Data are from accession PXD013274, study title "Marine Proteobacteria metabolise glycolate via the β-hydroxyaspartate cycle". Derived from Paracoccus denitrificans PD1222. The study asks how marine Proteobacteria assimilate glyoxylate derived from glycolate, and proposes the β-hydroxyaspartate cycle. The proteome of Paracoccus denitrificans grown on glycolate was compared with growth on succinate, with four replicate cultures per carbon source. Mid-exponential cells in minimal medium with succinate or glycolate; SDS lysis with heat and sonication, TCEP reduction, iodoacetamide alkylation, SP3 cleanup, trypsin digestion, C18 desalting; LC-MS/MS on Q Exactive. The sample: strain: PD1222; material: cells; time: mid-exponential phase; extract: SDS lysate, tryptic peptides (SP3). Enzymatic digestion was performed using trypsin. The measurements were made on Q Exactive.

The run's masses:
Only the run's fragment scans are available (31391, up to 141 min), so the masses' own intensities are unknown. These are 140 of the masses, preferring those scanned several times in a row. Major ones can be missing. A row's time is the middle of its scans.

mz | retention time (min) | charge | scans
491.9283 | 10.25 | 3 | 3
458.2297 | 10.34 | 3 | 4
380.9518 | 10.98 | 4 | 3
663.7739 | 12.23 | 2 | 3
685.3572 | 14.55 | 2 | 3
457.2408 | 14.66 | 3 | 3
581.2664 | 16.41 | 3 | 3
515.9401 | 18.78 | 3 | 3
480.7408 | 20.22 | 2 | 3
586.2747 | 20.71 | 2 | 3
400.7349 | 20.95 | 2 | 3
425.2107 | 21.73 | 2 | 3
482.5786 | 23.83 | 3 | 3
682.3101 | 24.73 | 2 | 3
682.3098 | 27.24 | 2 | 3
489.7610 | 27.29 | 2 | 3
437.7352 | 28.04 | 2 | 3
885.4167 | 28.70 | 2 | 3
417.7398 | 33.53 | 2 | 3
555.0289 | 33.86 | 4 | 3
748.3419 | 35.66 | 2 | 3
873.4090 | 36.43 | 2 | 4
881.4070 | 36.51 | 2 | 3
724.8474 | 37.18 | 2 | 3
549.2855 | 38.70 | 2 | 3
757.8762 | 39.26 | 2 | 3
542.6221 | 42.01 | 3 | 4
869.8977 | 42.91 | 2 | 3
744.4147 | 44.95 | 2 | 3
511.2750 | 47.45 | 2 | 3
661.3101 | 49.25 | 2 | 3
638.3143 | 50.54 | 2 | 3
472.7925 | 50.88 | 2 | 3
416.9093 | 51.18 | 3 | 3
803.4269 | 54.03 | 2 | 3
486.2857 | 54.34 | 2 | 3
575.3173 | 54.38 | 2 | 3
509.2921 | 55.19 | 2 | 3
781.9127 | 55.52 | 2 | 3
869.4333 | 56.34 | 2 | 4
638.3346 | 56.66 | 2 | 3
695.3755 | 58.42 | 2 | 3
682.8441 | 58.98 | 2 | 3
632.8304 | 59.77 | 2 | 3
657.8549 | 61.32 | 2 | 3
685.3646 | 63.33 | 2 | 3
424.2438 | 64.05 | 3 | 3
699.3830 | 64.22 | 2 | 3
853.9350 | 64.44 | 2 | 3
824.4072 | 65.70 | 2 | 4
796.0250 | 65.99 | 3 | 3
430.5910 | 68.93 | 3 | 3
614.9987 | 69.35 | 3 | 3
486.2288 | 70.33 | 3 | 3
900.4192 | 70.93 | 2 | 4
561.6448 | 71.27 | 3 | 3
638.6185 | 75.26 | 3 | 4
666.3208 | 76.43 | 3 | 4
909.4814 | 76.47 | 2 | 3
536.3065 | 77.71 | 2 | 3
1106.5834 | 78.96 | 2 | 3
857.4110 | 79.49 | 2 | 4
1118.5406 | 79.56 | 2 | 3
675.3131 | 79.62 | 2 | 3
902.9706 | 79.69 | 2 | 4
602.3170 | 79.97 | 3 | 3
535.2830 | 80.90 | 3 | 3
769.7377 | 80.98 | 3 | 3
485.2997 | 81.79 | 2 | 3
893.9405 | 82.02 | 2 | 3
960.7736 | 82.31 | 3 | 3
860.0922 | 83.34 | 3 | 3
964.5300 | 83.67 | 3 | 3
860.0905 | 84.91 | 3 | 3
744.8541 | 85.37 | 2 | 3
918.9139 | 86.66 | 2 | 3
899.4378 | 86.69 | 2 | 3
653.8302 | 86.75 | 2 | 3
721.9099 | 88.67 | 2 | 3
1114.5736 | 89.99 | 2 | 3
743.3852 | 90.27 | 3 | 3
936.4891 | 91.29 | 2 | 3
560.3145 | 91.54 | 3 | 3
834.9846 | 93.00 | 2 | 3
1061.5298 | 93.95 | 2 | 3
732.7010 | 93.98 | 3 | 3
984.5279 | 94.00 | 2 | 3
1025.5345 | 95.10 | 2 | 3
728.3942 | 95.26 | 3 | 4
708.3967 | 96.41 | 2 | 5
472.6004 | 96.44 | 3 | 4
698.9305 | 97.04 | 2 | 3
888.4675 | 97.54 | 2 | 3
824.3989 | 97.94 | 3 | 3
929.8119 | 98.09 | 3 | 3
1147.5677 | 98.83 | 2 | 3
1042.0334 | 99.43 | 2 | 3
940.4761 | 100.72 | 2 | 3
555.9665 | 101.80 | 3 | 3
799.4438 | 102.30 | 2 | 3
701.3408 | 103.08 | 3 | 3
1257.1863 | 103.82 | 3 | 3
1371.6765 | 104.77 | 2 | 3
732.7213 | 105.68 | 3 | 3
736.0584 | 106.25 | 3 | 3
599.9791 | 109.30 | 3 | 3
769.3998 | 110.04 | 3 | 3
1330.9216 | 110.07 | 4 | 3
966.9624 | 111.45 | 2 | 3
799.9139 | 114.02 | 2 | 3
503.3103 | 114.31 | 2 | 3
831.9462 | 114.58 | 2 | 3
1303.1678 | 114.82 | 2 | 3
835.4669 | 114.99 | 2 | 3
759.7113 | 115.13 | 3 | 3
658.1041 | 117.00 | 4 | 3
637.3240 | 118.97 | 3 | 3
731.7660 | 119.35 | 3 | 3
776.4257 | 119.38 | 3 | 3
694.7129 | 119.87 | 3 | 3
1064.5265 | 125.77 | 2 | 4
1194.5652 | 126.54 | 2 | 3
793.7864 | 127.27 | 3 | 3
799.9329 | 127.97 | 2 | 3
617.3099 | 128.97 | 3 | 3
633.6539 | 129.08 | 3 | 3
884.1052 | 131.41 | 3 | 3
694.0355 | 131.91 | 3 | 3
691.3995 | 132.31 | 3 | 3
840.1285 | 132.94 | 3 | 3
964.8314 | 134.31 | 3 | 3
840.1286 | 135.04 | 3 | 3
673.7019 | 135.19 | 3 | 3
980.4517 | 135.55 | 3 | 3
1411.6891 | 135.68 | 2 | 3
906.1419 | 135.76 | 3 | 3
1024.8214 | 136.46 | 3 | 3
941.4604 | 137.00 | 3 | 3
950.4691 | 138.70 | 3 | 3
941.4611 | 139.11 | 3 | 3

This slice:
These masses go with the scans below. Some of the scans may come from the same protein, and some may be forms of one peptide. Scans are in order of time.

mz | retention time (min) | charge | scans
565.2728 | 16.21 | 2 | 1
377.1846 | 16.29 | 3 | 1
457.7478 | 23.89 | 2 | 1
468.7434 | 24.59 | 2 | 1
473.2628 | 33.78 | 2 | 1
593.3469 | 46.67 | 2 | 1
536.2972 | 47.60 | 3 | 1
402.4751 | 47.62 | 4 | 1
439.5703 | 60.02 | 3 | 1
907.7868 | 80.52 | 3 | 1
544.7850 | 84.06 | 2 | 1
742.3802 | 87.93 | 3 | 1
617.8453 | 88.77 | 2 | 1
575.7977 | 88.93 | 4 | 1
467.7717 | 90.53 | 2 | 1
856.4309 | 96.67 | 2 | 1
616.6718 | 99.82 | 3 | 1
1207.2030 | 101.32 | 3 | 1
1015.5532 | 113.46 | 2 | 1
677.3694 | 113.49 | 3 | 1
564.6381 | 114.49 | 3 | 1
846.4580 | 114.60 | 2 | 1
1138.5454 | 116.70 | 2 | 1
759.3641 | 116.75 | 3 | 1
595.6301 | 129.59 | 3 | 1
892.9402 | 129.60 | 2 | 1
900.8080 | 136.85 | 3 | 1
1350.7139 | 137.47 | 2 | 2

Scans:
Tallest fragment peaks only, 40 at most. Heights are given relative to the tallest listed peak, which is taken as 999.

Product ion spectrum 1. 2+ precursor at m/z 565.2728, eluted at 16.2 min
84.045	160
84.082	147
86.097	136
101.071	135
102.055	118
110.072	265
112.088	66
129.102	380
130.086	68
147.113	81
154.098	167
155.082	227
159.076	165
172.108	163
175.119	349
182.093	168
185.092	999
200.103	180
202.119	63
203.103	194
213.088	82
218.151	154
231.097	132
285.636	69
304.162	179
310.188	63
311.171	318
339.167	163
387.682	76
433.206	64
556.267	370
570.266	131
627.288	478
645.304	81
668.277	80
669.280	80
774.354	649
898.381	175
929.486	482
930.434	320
Peak assignments:
Imm-E-H2O	84.045
a1	101.071
Imm-E	102.055
Imm-H	110.072
Imm-R-NH3	112.088
a2	172.108
y1	175.119
b2-H2O	182.093
b2	200.103
y2	304.162
b4-NH3	339.167
y6^2	387.682
y3	433.206
parent-H2O^2	556.267
y4	570.266
y5	627.288
y6	774.354
y8	930.434
Leading candidate: QAGVFGHEER
Estimated confidence: 0.99

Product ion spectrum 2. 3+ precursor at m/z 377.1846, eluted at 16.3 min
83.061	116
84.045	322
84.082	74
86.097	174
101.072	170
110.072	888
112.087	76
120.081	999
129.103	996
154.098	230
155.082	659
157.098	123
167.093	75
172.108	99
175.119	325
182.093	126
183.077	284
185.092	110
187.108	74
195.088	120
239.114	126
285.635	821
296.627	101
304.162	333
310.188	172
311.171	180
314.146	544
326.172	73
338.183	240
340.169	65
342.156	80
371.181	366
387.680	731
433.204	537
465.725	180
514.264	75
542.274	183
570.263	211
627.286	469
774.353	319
The same neutral mass as scan 1, in a different charge state and at about the same time. Shared peaks include scan 1's y1, y2, y3, y4, y5, y6 and y6^2.
Peak assignments:
Imm-E-H2O	84.045
a1	101.072
Imm-H	110.072
Imm-R-NH3	112.087
Imm-F	120.081
GV-CO internal	129.103
GV internal	157.098
GH-CO internal	167.093
a2	172.108
y1	175.119
b2-H2O	182.093
b2-NH3	183.077
GH internal	195.088
b3-H2O	239.114
y4^2	285.635
y2	304.162
y5^2	314.146
b4-H2O	338.183
b7-H2O^2	340.169
FGH internal	342.156
parent-H2O^3	371.181
y6^2	387.680
y3	433.204
y8^2	465.725
b6-H2O	542.274
y4	570.263
y5	627.286
y6	774.353
Leading candidate: QAGVFGHEER
Estimated confidence: 0.99

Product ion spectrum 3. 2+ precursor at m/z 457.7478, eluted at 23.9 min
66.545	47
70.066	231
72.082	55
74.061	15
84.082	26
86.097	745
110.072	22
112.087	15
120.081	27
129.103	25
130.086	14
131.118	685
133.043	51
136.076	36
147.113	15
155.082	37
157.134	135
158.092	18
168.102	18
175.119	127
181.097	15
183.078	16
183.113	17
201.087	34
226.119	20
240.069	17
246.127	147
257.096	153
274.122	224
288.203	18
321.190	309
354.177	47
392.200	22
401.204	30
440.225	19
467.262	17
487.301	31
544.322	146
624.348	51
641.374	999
Peak assignments:
Imm-P	70.066
Imm-L/I	86.097
Imm-R-NH3	112.087
Imm-C(cam)	133.043
PG internal	155.082
y1-NH3	158.092
y1	175.119
PGA internal	226.119
a2	246.127
b2	274.122
y2	288.203
y6^2	321.190
PGAQ internal	354.177
y7^2	401.204
PGAQL internal	467.262
y4	487.301
y5	544.322
y6-NH3	624.348
y6	641.374
Leading candidate: LC[+57.0215]PGAQLR
Estimated confidence: 0.99

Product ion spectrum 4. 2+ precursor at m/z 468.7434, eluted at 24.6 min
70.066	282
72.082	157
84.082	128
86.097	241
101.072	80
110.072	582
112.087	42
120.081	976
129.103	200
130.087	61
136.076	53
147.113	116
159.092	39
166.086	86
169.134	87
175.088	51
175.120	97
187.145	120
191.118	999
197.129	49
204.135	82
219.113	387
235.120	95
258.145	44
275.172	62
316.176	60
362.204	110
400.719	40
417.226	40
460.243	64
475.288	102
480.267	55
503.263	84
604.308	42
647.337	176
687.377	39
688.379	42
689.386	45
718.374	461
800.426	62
Peak assignments:
Imm-K-NH3	84.082
Imm-L/I	86.097
Imm-Q	101.072
Imm-F	120.081
y1-H2O	129.103
y1-NH3	130.087
y1	147.113
a2	191.118
b2	219.113
y2-NH3	258.145
y2	275.172
y3	362.204
y4	475.288
y6	647.337
y7	718.374
Leading candidate: AFAGDLSQK
Estimated confidence: 0.99

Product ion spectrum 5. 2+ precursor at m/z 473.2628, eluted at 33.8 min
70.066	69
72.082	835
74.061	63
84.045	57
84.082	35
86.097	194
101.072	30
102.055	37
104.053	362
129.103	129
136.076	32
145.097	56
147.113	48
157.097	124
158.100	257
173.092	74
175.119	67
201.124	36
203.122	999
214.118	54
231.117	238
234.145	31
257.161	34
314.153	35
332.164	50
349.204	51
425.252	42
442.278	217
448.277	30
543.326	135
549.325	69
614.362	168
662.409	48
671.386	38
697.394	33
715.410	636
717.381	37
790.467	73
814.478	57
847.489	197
Peak assignments:
Imm-P	70.066
Imm-V	72.082
Imm-T	74.061
Imm-L/I	86.097
Imm-M	104.053
TA-CO internal	145.097
TA internal	173.092
y1	175.119
VT internal	201.124
a2	203.122
b2	231.117
b3-H2O	314.153
b3	332.164
y7-H2O^2	349.204
y4-NH3	425.252
y4	442.278
y5	543.326
y6	614.362
y7-H2O	697.394
y7	715.410
y8	814.478
Leading candidate: MVTATPLGR
Estimated confidence: 0.99
Apparently also in the isolation window: VGGALTTLSK (2+, m/z 473.78): y1 147.113, b2 157.097, b3 214.118, y2 234.145, y4 448.277, y5 549.325, y6 662.409, y8 790.467, y9 847.489

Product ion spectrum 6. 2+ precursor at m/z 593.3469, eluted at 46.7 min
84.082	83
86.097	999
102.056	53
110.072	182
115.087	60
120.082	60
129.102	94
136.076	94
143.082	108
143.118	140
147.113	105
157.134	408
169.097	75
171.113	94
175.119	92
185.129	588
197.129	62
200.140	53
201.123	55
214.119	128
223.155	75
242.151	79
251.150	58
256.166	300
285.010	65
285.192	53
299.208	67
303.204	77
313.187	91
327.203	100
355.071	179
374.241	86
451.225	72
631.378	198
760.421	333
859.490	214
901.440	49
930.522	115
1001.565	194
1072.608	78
Peak assignments:
Imm-K-NH3	84.082
Imm-L/I	86.097
Imm-E	102.056
AA-CO internal	115.087
y1-H2O	129.102
AA internal	143.082
AV-CO internal	143.118
y1	147.113
a2	157.134
AV internal	171.113
b2	185.129
SI internal	201.123
AAA internal	214.119
AAV internal	242.151
b3	256.166
y3-H2O	285.192
a4	299.208
y3	303.204
AAAV internal	313.187
b4	327.203
y4	374.241
y7	631.378
y8	760.421
y9	859.490
y10	930.522
y11	1001.565
y12	1072.608
Leading candidate: IAAAVEGSIAGVK
Estimated confidence: 0.99

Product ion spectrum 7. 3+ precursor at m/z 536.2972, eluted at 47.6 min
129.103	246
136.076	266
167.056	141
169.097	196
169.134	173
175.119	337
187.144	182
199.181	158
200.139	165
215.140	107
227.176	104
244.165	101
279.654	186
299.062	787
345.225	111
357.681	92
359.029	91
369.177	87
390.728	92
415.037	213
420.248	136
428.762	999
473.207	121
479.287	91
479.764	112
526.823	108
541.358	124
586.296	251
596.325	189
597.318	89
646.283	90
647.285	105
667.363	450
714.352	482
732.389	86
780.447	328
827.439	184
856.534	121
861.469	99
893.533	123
Peak assignments:
y1	175.119
y3	345.225
b7^2	357.681
y7^2	390.728
b5	473.207
b6	586.296
y5	596.325
y6	667.363
b7	714.352
y7	780.447
b8	827.439
y8	893.533
Leading candidate: SRGDGLQILANHGIR
Estimated confidence: 0.99

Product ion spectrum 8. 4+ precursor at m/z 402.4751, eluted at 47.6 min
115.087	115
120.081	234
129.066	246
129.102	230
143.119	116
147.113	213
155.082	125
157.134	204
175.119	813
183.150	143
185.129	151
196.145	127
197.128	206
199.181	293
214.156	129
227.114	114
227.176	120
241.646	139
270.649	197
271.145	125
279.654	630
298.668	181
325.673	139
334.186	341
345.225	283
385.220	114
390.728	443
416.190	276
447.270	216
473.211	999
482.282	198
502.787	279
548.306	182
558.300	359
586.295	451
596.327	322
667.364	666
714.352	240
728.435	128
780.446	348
The same neutral mass as scan 7, at another charge and at about the same time. Recurring here: scan 7's b6, b7, y1, y3, y5, y6, y7 and y7^2.
Peak assignments:
LA-CO internal	157.134
y1	175.119
LA internal	185.129
IL-CO internal	199.181
b2-NH3	227.114
IL internal	227.176
y4^2	241.646
y5^2	298.668
y6-NH3^2	325.673
y6^2	334.186
y3	345.225
y7^2	390.728
b4	416.190
y8^2	447.270
b5	473.211
y4	482.282
y9-NH3^2	502.787
a6	558.300
b6	586.295
y5	596.327
y6	667.364
b7	714.352
y7	780.446
Leading candidate: SRGDGLQILANHGIR
Estimated confidence: 0.99

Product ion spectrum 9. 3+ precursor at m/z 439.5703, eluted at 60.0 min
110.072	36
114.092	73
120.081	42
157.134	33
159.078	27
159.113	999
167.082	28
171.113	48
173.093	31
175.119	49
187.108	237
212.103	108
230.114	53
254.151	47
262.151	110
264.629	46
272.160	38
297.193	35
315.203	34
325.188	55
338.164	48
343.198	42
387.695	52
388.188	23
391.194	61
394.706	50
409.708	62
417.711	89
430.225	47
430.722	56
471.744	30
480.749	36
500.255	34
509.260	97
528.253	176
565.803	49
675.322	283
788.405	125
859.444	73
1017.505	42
Peak assignments:
Imm-H	110.072
Imm-F	120.081
GT internal	159.078
a2	159.113
LG internal	171.113
TA internal	173.093
y1	175.119
b2	187.108
GTA-H2O internal	212.103
GTA internal	230.114
LGT-H2O internal	254.151
y2	262.151
y4^2	264.629
LGT internal	272.160
y5^2	338.164
LGTA internal	343.198
y3	391.194
y6^2	394.706
y7^2	430.225
y8-H2O^2	471.744
y8^2	480.749
y9-H2O^2	500.255
y9^2	509.260
y4	528.253
y10^2	565.803
y5	675.322
y6	788.405
y7	859.444
y9	1017.505
Leading candidate: SVLGTALFHESR
Estimated confidence: 0.99

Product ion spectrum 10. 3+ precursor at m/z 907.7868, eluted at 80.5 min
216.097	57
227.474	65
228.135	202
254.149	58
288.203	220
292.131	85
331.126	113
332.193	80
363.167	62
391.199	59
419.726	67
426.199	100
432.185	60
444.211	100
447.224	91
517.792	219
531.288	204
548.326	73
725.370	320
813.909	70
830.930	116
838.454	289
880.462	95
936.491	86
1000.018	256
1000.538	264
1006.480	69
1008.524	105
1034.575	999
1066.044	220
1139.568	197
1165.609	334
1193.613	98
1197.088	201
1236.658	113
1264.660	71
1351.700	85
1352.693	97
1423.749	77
Peak assignments:
GGT internal	216.097
b3	228.135
y2	288.203
GGTD internal	331.126
y8^2	419.726
b5-H2O	426.199
b5	444.211
y10^2	517.792
y5	531.288
y7	725.370
y16^2	830.930
y8	838.454
y17^2	880.462
y19-NH3^2	1000.018
y19^2	1008.524
y10	1034.575
y20^2	1066.044
y21^2	1139.568
y11	1165.609
y22^2	1197.088
y12	1236.658
Leading candidate: LGGTDFDQQVSLSHAMPVLGHGGELR
Estimated confidence: 0.99

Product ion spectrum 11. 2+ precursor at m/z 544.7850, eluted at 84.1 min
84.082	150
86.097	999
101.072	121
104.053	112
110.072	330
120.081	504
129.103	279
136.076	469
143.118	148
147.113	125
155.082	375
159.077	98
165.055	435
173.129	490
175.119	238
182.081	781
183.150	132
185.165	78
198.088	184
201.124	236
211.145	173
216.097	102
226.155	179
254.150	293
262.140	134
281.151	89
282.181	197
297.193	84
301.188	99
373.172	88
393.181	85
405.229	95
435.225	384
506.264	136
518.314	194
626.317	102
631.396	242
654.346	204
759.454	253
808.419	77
Peak assignments:
Imm-L/I	86.097
Imm-Y	136.076
PG internal	155.082
a2	173.129
y1	182.081
PL-CO internal	183.150
b2	201.124
PL internal	211.145
PGV internal	254.150
y2	281.151
PLA internal	282.181
b4	373.172
y4	435.225
y5	506.264
b7	654.346
b9	808.419
Leading candidate: SLGDPLAPGVY
Estimated confidence: 0.99

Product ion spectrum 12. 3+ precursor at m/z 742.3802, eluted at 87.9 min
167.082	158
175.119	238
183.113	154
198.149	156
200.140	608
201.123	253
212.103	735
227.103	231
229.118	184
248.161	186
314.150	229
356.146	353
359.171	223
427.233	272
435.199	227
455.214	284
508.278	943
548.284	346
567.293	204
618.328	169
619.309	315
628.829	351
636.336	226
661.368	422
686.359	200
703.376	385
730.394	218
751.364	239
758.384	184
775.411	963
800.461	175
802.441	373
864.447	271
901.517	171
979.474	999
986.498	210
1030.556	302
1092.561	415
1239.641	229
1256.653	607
Peak assignments:
ID-CO internal	201.123
NP internal	212.103
ID internal	229.118
y2	248.161
PNF internal	359.171
b4	435.199
y4	508.278
b5	548.284
b10^2	567.293
y5-H2O	618.328
y5-NH3	619.309
y5	636.336
b6	661.368
y6	751.364
b7-NH3	758.384
b7	775.411
y7	864.447
y8	979.474
b9	986.498
y9	1092.561
Leading candidate: PAHELLNPNFIDLDQPYTK
Estimated confidence: 0.99

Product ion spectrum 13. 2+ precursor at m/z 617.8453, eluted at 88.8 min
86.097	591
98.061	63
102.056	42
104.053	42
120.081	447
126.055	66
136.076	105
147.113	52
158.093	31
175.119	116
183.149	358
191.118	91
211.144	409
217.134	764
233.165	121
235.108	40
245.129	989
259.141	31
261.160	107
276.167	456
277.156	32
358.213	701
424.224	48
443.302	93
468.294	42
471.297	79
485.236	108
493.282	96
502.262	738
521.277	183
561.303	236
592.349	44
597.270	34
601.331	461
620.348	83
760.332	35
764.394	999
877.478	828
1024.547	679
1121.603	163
Peak assignments:
Imm-L/I	86.097
Imm-E	102.056
Imm-F	120.081
Imm-Y	136.076
y1-NH3	158.093
y1	175.119
a2	183.149
b2	211.144
PF-CO internal	217.134
FL-CO internal	233.165
PF internal	245.129
y2-NH3	259.141
FL internal	261.160
y2	276.167
LY internal	277.156
b3	358.213
FLY internal	424.224
a4	443.302
b4	471.297
y4-NH3	485.236
y4	502.262
PFLY internal	521.277
y9^2	561.303
y5	601.331
PFLYV internal	620.348
y6	764.394
y7	877.478
y8	1024.547
y9	1121.603
Leading candidate: IPFLYVPETR
Estimated confidence: 0.99

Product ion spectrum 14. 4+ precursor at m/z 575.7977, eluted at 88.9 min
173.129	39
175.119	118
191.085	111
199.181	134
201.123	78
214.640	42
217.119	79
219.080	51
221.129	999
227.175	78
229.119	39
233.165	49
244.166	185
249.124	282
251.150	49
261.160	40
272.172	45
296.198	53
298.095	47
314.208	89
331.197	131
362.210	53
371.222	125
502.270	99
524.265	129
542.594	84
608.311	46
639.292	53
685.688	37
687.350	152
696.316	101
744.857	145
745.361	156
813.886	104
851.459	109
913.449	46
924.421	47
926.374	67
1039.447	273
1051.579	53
Peak assignments:
LS-CO internal	173.129
y1	175.119
LL-CO internal	199.181
LS internal	201.123
y3^2	214.640
a2	221.129
LL internal	227.175
FL-CO internal	233.165
b2	249.124
LH internal	251.150
FL internal	261.160
y2	272.172
LLS-H2O internal	296.198
LLS internal	314.208
b3	362.210
y6^2	371.222
y8^2	502.270
y14^3	542.594
y10^2	608.311
y12^2	687.350
y13^2	744.857
y13^2 iso1	745.361
y16^2	913.449
Leading candidate: TFLLSLHDGTPDFDAIERPR
Estimated confidence: 0.99

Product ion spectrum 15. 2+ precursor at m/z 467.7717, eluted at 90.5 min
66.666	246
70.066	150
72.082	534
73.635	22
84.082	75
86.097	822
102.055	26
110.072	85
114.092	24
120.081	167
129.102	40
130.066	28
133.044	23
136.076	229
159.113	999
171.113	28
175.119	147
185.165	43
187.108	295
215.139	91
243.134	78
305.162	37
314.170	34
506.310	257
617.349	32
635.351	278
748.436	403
Peak assignments:
Imm-V	72.082
Imm-L/I	86.097
Imm-E	102.055
Imm-F	120.081
a2	159.113
y1	175.119
b2	187.108
LE-CO internal	215.139
LE internal	243.134
y2-NH3	305.162
LEA internal	314.170
y4	506.310
y5	635.351
y6	748.436
Leading candidate: SVLEALFR
Estimated confidence: 0.99

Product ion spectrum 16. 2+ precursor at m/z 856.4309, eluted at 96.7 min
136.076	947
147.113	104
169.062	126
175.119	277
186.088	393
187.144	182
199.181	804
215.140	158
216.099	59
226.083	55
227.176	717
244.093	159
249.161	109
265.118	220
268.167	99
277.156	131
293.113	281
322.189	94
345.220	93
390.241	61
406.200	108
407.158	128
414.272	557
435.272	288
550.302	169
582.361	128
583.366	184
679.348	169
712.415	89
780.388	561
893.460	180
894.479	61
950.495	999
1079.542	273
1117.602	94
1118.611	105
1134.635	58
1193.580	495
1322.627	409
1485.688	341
Peak assignments:
Imm-Y	136.076
y1	175.119
LT-CO internal	187.144
a2	199.181
LT internal	215.140
EN-CO internal	216.099
EN-H2O internal	226.083
b2	227.176
EN internal	244.093
LY-CO internal	249.161
YE-CO internal	265.118
LY internal	277.156
YE internal	293.113
y2	322.189
b3	390.241
LYE internal	406.200
YEN internal	407.158
y3	435.272
y4	550.302
y5	679.348
y6	780.388
y8	950.495
y9	1079.542
y10	1193.580
y11	1322.627
y12	1485.688
Leading candidate: LLYENEGLTEDLFR
Estimated confidence: 0.99

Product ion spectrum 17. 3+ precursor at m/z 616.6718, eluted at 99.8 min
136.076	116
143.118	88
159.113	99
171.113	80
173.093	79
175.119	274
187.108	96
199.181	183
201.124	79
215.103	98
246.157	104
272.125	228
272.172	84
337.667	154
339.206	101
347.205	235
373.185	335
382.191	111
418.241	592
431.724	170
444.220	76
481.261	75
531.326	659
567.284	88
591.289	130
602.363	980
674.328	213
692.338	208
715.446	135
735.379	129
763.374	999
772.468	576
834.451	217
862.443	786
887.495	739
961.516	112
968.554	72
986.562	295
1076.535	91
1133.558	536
Peak assignments:
AV-CO internal	143.118
AV internal	171.113
TA internal	173.093
y1	175.119
VD-CO internal	187.108
VD internal	215.103
y2	246.157
VDG internal	272.125
b6-H2O^2	337.667
y3	347.205
b3	373.185
b7^2	382.191
y4	418.241
b8^2	431.724
b4	444.220
b9^2	481.261
y5	531.326
b11^2	567.284
b5	591.289
y6	602.363
b6-H2O	674.328
b6	692.338
y7	715.446
a7	735.379
b7	763.374
y8	772.468
a8	834.451
b8	862.443
y9	887.495
b9	961.516
y10-H2O	968.554
y10	986.562
b10	1076.535
b11	1133.558
Leading candidate: RSEAFTAVVDGLALATAR
Estimated confidence: 0.99

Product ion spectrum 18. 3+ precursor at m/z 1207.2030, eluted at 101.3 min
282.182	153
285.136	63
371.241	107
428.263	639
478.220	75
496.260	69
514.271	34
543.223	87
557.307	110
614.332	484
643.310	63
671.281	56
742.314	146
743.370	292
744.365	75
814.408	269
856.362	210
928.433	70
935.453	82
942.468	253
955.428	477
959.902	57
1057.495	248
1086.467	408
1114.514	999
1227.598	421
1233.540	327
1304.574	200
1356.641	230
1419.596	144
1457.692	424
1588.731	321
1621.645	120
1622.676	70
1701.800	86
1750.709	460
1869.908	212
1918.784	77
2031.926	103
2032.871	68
Peak assignments:
PAL internal	282.182
b2	285.136
y3	371.241
y4	428.263
b9^2	478.220
PALMT internal	514.271
b4	543.223
y5	557.307
y6	614.332
PALMTE internal	643.310
b6	671.281
b7	742.314
y7	743.370
y8	814.408
b8	856.362
y18^2	935.453
y9	942.468
b9	955.428
b18^2	959.902
y10	1057.495
b10	1086.467
y11	1114.514
y12	1227.598
b11	1233.540
b12	1304.574
y13	1356.641
b13	1419.596
y14	1457.692
y15	1588.731
b16	1750.709
y18	1869.908
b18	1918.784
Leading candidate: HFEEAGANVMFADSDEPALMTELGDQAEGEGPVR
Estimated confidence: 0.99

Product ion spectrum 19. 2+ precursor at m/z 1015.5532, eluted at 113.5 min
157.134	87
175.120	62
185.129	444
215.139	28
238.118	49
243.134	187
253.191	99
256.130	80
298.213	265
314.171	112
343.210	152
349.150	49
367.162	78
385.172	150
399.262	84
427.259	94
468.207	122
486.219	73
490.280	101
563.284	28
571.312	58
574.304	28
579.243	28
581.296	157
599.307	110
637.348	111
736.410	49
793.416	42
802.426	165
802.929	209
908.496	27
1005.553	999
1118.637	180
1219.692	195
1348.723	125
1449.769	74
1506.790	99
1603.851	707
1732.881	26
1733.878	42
Peak assignments:
a2	157.134
y1	175.120
b2	185.129
TL internal	215.139
PGT-H2O internal	238.118
IE internal	243.134
PGT internal	256.130
b3	298.213
AIE internal	314.171
y3	343.210
EPGT internal	385.172
a4	399.262
b4	427.259
PGTET internal	486.219
y4	490.280
PGTETL internal	599.307
y5	637.348
y6	736.410
b8-H2O	793.416
y15^2	802.426
y15^2 iso1	802.929
y8	908.496
y9	1005.553
y10	1118.637
y11	1219.692
y12	1348.723
y13	1449.769
y14	1506.790
y15	1603.851
y16	1732.881
y16 iso1	1733.878
Leading candidate: IAIEPGTETLPTAVFFPAR
Estimated confidence: 0.99

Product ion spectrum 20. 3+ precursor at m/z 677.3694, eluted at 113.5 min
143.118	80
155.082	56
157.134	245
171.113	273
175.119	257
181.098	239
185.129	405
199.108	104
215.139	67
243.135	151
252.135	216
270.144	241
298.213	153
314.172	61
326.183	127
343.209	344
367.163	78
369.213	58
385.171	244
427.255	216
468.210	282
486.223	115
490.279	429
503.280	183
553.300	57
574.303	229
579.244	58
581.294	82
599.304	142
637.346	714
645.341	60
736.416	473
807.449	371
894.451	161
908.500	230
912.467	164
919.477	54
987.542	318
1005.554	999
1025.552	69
Same neutral mass as scan 19, at another charge and at about the same time. The peaks in common include that scan's b4, y1, y3, y4, y5, y6, y8 and y9.
Peak assignments:
AV-CO internal	143.118
PG internal	155.082
a2	157.134
AV internal	171.113
y1	175.119
PT-H2O internal	181.098
b2	185.129
PT internal	199.108
TL internal	215.139
IE internal	243.135
PTA-H2O internal	252.135
PTA internal	270.144
b3	298.213
AIE internal	314.172
y3-NH3	326.183
y3	343.209
PTAV internal	369.213
EPGT internal	385.171
b4	427.255
PGTET internal	486.223
y4	490.279
y9^2	503.280
PGTETL internal	599.304
y5	637.346
y6	736.416
y7	807.449
b9-H2O	894.451
y8	908.500
b9	912.467
y9-H2O	987.542
y9	1005.554
b10	1025.552
Leading candidate: IAIEPGTETLPTAVFFPAR
Estimated confidence: 0.99

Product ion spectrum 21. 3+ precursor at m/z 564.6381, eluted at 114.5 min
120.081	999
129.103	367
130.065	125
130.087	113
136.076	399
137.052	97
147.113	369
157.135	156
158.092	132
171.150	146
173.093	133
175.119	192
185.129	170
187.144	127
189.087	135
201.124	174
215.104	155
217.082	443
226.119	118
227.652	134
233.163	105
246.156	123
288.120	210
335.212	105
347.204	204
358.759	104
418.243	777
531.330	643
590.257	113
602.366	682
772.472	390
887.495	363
Compared with scan 17, the neutral mass is about 156.10 Da lighter. Recurring here: that scan's y1, y2, y3, y4, y5, y6, y8 and y9. Shifted by that mass: scan 17's b3 to 217.082 (b2 here), b4 to 288.120 (b3 here).
Peak assignments:
Imm-F	120.081
LA-CO internal	157.135
y1-NH3	158.092
TA internal	173.093
y1	175.119
LA internal	185.129
a2	189.087
VD internal	215.104
b2	217.082
y2	246.156
b3	288.120
y3	347.204
y4	418.243
y5	531.330
y6	602.366
y8	772.472
y9	887.495
Leading candidate: SEAFTAVVDGLALATAR
Estimated confidence: 0.99

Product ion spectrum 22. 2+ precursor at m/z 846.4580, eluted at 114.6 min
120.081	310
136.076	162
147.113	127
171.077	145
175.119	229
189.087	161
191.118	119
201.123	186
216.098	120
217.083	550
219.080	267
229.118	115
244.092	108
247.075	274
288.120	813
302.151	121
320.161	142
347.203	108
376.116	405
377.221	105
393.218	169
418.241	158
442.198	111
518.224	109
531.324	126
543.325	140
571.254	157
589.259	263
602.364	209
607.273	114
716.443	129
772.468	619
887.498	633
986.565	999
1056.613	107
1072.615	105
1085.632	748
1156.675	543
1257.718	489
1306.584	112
The same neutral mass as scan 21, at another charge and at about the same time. Shared peaks include that scan's b3, y1, y3, y4, y5, y6, y8 and y9.
Peak assignments:
Imm-F	120.081
y1	175.119
a2	189.087
b2	217.083
b3	288.120
AFT-H2O internal	302.151
AFT internal	320.161
y3	347.203
y4	418.241
b5-H2O	518.224
y5	531.324
y11^2	543.325
b6-H2O	589.259
y6	602.364
b6	607.273
y8	772.468
y9	887.498
y10	986.565
y11	1085.632
y12	1156.675
y13	1257.718
Leading candidate: SEAFTAVVDGLALATAR
Estimated confidence: 0.90

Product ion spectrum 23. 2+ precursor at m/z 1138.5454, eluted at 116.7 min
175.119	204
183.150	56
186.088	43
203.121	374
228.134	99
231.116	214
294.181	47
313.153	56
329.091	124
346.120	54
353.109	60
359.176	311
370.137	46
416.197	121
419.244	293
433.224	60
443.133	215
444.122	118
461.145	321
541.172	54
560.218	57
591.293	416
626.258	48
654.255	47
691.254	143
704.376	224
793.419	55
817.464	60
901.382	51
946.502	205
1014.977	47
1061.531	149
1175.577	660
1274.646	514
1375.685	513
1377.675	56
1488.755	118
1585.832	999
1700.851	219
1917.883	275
Peak assignments:
y1	175.119
QG internal	186.088
a2	203.121
VQ internal	228.134
b2	231.116
QGC[+57.0215] internal	346.120
b3	359.176
b4	416.197
y3	419.244
QGC[+57.0215]D internal	461.145
y5	591.293
b6	691.254
y6	704.376
y14^2	793.419
y7	817.464
b8	901.382
y8	946.502
y18-NH3^2	1014.977
y9	1061.531
y10	1175.577
y11	1274.646
y12	1375.685
y13	1488.755
y14	1585.832
y15	1700.851
y17	1917.883
Leading candidate: MVQGC[+57.0215]DPLTVNDELLGDMLR
Estimated confidence: 0.99

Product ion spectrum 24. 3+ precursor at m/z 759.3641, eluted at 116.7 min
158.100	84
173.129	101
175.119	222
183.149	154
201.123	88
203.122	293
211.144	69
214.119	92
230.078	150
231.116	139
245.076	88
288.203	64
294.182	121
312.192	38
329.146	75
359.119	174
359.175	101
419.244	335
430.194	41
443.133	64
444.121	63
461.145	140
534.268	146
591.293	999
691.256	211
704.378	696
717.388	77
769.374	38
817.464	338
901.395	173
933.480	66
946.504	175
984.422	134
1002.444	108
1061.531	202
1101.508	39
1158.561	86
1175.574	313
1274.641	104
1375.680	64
Same neutral mass as scan 23, in a different charge state and at about the same time. Recurring here: scan 23's y5, y6, y7, y8, y9, y10, y11 and y12.
Peak assignments:
TV-CO internal	173.129
y1	175.119
PL-CO internal	183.149
TV internal	201.123
a2	203.122
PL internal	211.144
VN internal	214.119
ND internal	230.078
b2	231.116
DE internal	245.076
y2	288.203
PLT-H2O internal	294.182
PLT internal	312.192
VND internal	329.146
NDE internal	359.119
b3	359.175
y3	419.244
TVND internal	430.194
QGC[+57.0215]D internal	461.145
y4	534.268
y5	591.293
b6	691.256
y6	704.378
y7	817.464
b8	901.395
y8	946.504
b9-H2O	984.422
b9	1002.444
y9	1061.531
b10	1101.508
y10	1175.574
y11	1274.641
y12	1375.680
Leading candidate: MVQGC[+57.0215]DPLTVNDELLGDMLR
Estimated confidence: 0.99

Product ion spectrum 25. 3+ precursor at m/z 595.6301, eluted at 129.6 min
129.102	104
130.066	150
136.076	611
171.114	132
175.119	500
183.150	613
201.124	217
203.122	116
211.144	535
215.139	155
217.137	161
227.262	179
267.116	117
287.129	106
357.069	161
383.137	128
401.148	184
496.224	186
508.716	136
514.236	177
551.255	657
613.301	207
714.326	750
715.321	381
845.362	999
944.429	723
Peak assignments:
Imm-Y	136.076
y1	175.119
PL-CO internal	183.150
PL internal	211.144
TL internal	215.139
b4-H2O	401.148
b5-H2O	514.236
y4	551.255
b6-H2O	613.301
y5	714.326
y6	845.362
y7	944.429
Leading candidate: EGMTLVPLVMYFNDR
Estimated confidence: 0.90

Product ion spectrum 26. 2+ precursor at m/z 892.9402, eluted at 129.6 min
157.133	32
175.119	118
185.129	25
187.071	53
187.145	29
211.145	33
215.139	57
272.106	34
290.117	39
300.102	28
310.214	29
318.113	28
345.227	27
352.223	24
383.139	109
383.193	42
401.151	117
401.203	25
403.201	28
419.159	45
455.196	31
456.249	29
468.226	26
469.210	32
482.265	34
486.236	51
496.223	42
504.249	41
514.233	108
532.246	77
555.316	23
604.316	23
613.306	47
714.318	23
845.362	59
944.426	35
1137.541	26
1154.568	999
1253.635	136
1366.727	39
Same neutral mass as scan 25, in a different charge state and at about the same time. Recurring here: that scan's y1, y5, y6 and y7.
Peak assignments:
y1	175.119
b2	187.071
TL-CO internal	187.145
PL internal	211.145
TL internal	215.139
a3	290.117
b3-H2O	300.102
LVP internal	310.214
b3	318.113
b4-H2O	401.151
GMTL internal	403.201
b4	419.159
a5	504.249
b5-H2O	514.233
b5	532.246
PLVMY internal	604.316
b6-H2O	613.306
y5	714.318
y6	845.362
y7	944.426
y9-NH3	1137.541
y9	1154.568
y10	1253.635
y11	1366.727
Leading candidate: EGMTLVPLVMYFNDR
Estimated confidence: 0.99

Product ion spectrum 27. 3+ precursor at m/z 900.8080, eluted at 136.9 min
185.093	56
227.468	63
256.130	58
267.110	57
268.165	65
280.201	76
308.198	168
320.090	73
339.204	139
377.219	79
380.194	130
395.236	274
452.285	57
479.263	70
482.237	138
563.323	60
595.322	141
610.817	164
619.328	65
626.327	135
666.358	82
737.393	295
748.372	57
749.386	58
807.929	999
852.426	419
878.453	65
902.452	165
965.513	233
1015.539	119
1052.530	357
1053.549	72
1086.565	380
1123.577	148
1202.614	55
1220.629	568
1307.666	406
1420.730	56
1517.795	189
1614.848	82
Peak assignments:
SP internal	185.093
SPA internal	256.130
PGL internal	268.165
PPI internal	308.198
PGLA internal	339.204
y4	482.237
PPISPA internal	563.323
y5	595.322
y12^2	610.817
b6	619.328
y6	666.358
y7	737.393
b7	748.372
y16^2	807.929
y8	852.426
b9	902.452
y9	965.513
b10	1015.539
y10	1052.530
b11	1086.565
y11	1123.577
y12-H2O	1202.614
y12	1220.629
y13	1307.666
y14	1420.730
y15	1517.795
y16	1614.848
Leading candidate: IAMGFVEPGLAPPISPASLDAALSGYR
Estimated confidence: 0.99

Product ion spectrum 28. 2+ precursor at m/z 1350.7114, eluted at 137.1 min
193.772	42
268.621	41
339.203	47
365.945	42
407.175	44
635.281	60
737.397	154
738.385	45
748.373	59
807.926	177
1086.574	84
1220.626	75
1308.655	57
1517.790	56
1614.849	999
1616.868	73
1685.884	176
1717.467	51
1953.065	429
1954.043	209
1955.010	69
Same neutral mass as scan 27, at another charge and at about the same time. Shared peaks include scan 27's b7, b11, y7, y12, y15, y16 and y16^2.
Peak assignments:
PGLA internal	339.203
AMGF internal	407.175
y7	737.397
b7	748.373
y16^2	807.926
b11	1086.574
y12	1220.626
y15	1517.790
y16	1614.849
y17	1685.884
y20	1953.065
Leading candidate: IAMGFVEPGLAPPISPASLDAALSGYR
Estimated confidence: 0.60

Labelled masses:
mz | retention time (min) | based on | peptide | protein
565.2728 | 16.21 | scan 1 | QAGVFGHEER | smpB
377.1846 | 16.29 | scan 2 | QAGVFGHEER | smpB
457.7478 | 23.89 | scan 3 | LC[+57.0215]PGAQLR | Molecular chaperone, DnaK (A1B9X5)
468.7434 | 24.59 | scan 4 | AFAGDLSQK | Short-chain dehydrogenase/reductase SDR (A1B2V7)
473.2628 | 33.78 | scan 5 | MVTATPLGR | Short-chain dehydrogenase/reductase SDR (A1B2V7)
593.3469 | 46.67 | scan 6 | IAAAVEGSIAGVK | Nucleotidyl transferase AbiEii/AbiGii toxin family protein (A1B3G2)
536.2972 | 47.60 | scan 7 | SRGDGLQILANHGIR | Molecular chaperone, DnaK (A1B9X5)
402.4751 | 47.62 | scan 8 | SRGDGLQILANHGIR | Molecular chaperone, DnaK (A1B9X5)
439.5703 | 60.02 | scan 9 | SVLGTALFHESR | Molecular chaperone, DnaK (A1B9X5)
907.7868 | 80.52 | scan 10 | LGGTDFDQQVSLSHAMPVLGHGGELR | Molecular chaperone, DnaK (A1B9X5)
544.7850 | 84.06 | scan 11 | SLGDPLAPGVY | Short-chain dehydrogenase/reductase SDR (A1B2V7)
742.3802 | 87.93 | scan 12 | PAHELLNPNFIDLDQPYTK | Nucleotidyl transferase AbiEii/AbiGii toxin family protein (A1B3G2)
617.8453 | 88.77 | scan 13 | IPFLYVPETR | Molecular chaperone, DnaK (A1B9X5)
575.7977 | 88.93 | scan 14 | TFLLSLHDGTPDFDAIERPR | Nucleotidyl transferase AbiEii/AbiGii toxin family protein (A1B3G2)
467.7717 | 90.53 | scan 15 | SVLEALFR | Nucleotidyl transferase AbiEii/AbiGii toxin family protein (A1B3G2)
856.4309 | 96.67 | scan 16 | LLYENEGLTEDLFR | Nucleotidyl transferase AbiEii/AbiGii toxin family protein (A1B3G2)
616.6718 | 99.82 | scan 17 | RSEAFTAVVDGLALATAR | Molecular chaperone, DnaK (A1B9X5)
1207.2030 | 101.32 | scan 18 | HFEEAGANVMFADSDEPALMTELGDQAEGEGPVR | Short-chain dehydrogenase/reductase SDR (A1B2V7)
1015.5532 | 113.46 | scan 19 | IAIEPGTETLPTAVFFPAR | Molecular chaperone, DnaK (A1B9X5)
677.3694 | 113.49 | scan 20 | IAIEPGTETLPTAVFFPAR | Molecular chaperone, DnaK (A1B9X5)
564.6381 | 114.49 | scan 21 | SEAFTAVVDGLALATAR | Molecular chaperone, DnaK (A1B9X5)
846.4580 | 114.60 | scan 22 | SEAFTAVVDGLALATAR | Molecular chaperone, DnaK (A1B9X5)
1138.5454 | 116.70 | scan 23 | MVQGC[+57.0215]DPLTVNDELLGDMLR | Short-chain dehydrogenase/reductase SDR (A1B2V7)
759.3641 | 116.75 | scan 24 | MVQGC[+57.0215]DPLTVNDELLGDMLR | Short-chain dehydrogenase/reductase SDR (A1B2V7)
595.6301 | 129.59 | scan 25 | EGMTLVPLVMYFNDR | smpB
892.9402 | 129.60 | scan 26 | EGMTLVPLVMYFNDR | smpB
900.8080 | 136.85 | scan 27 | IAMGFVEPGLAPPISPASLDAALSGYR | Molecular chaperone, DnaK (A1B9X5)
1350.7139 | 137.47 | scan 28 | IAMGFVEPGLAPPISPASLDAALSGYR (uncertain) | Molecular chaperone, DnaK (A1B9X5), if the peptide is right

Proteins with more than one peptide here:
- Scans 1, 2, 25 and 26: 2 peptides of SsrA-binding protein (smpB, A1AZQ0). These scans cover residues 73-82 and 104-118 of its 156 residues.
- Scans 3, 7, 8, 9, 10, 13, 17, 19, 20, 21, 22 and 27: 9 peptides of Molecular chaperone, DnaK (Pden_4255, A1B9X5). These scans cover residues 28-46, 74-85, 195-235, 259-268, 318-344 and 387-412 of its 412 residues. Scan 28 may belong here too.
- Scans 4, 5, 11, 18, 23 and 24: 5 peptides of Short-chain dehydrogenase/reductase SDR (Pden_1754, A1B2V7). These scans cover residues 26-68, 94-113, 217-225 and 259-269 of its 269 residues.
- Scans 6, 12, 14, 15 and 16: 5 peptides of Nucleotidyl transferase AbiEii/AbiGii toxin family protein (Pden_1964, A1B3G2). These scans cover residues 72-84, 170-183, 195-213, 249-268 and 298-305 of its 305 residues.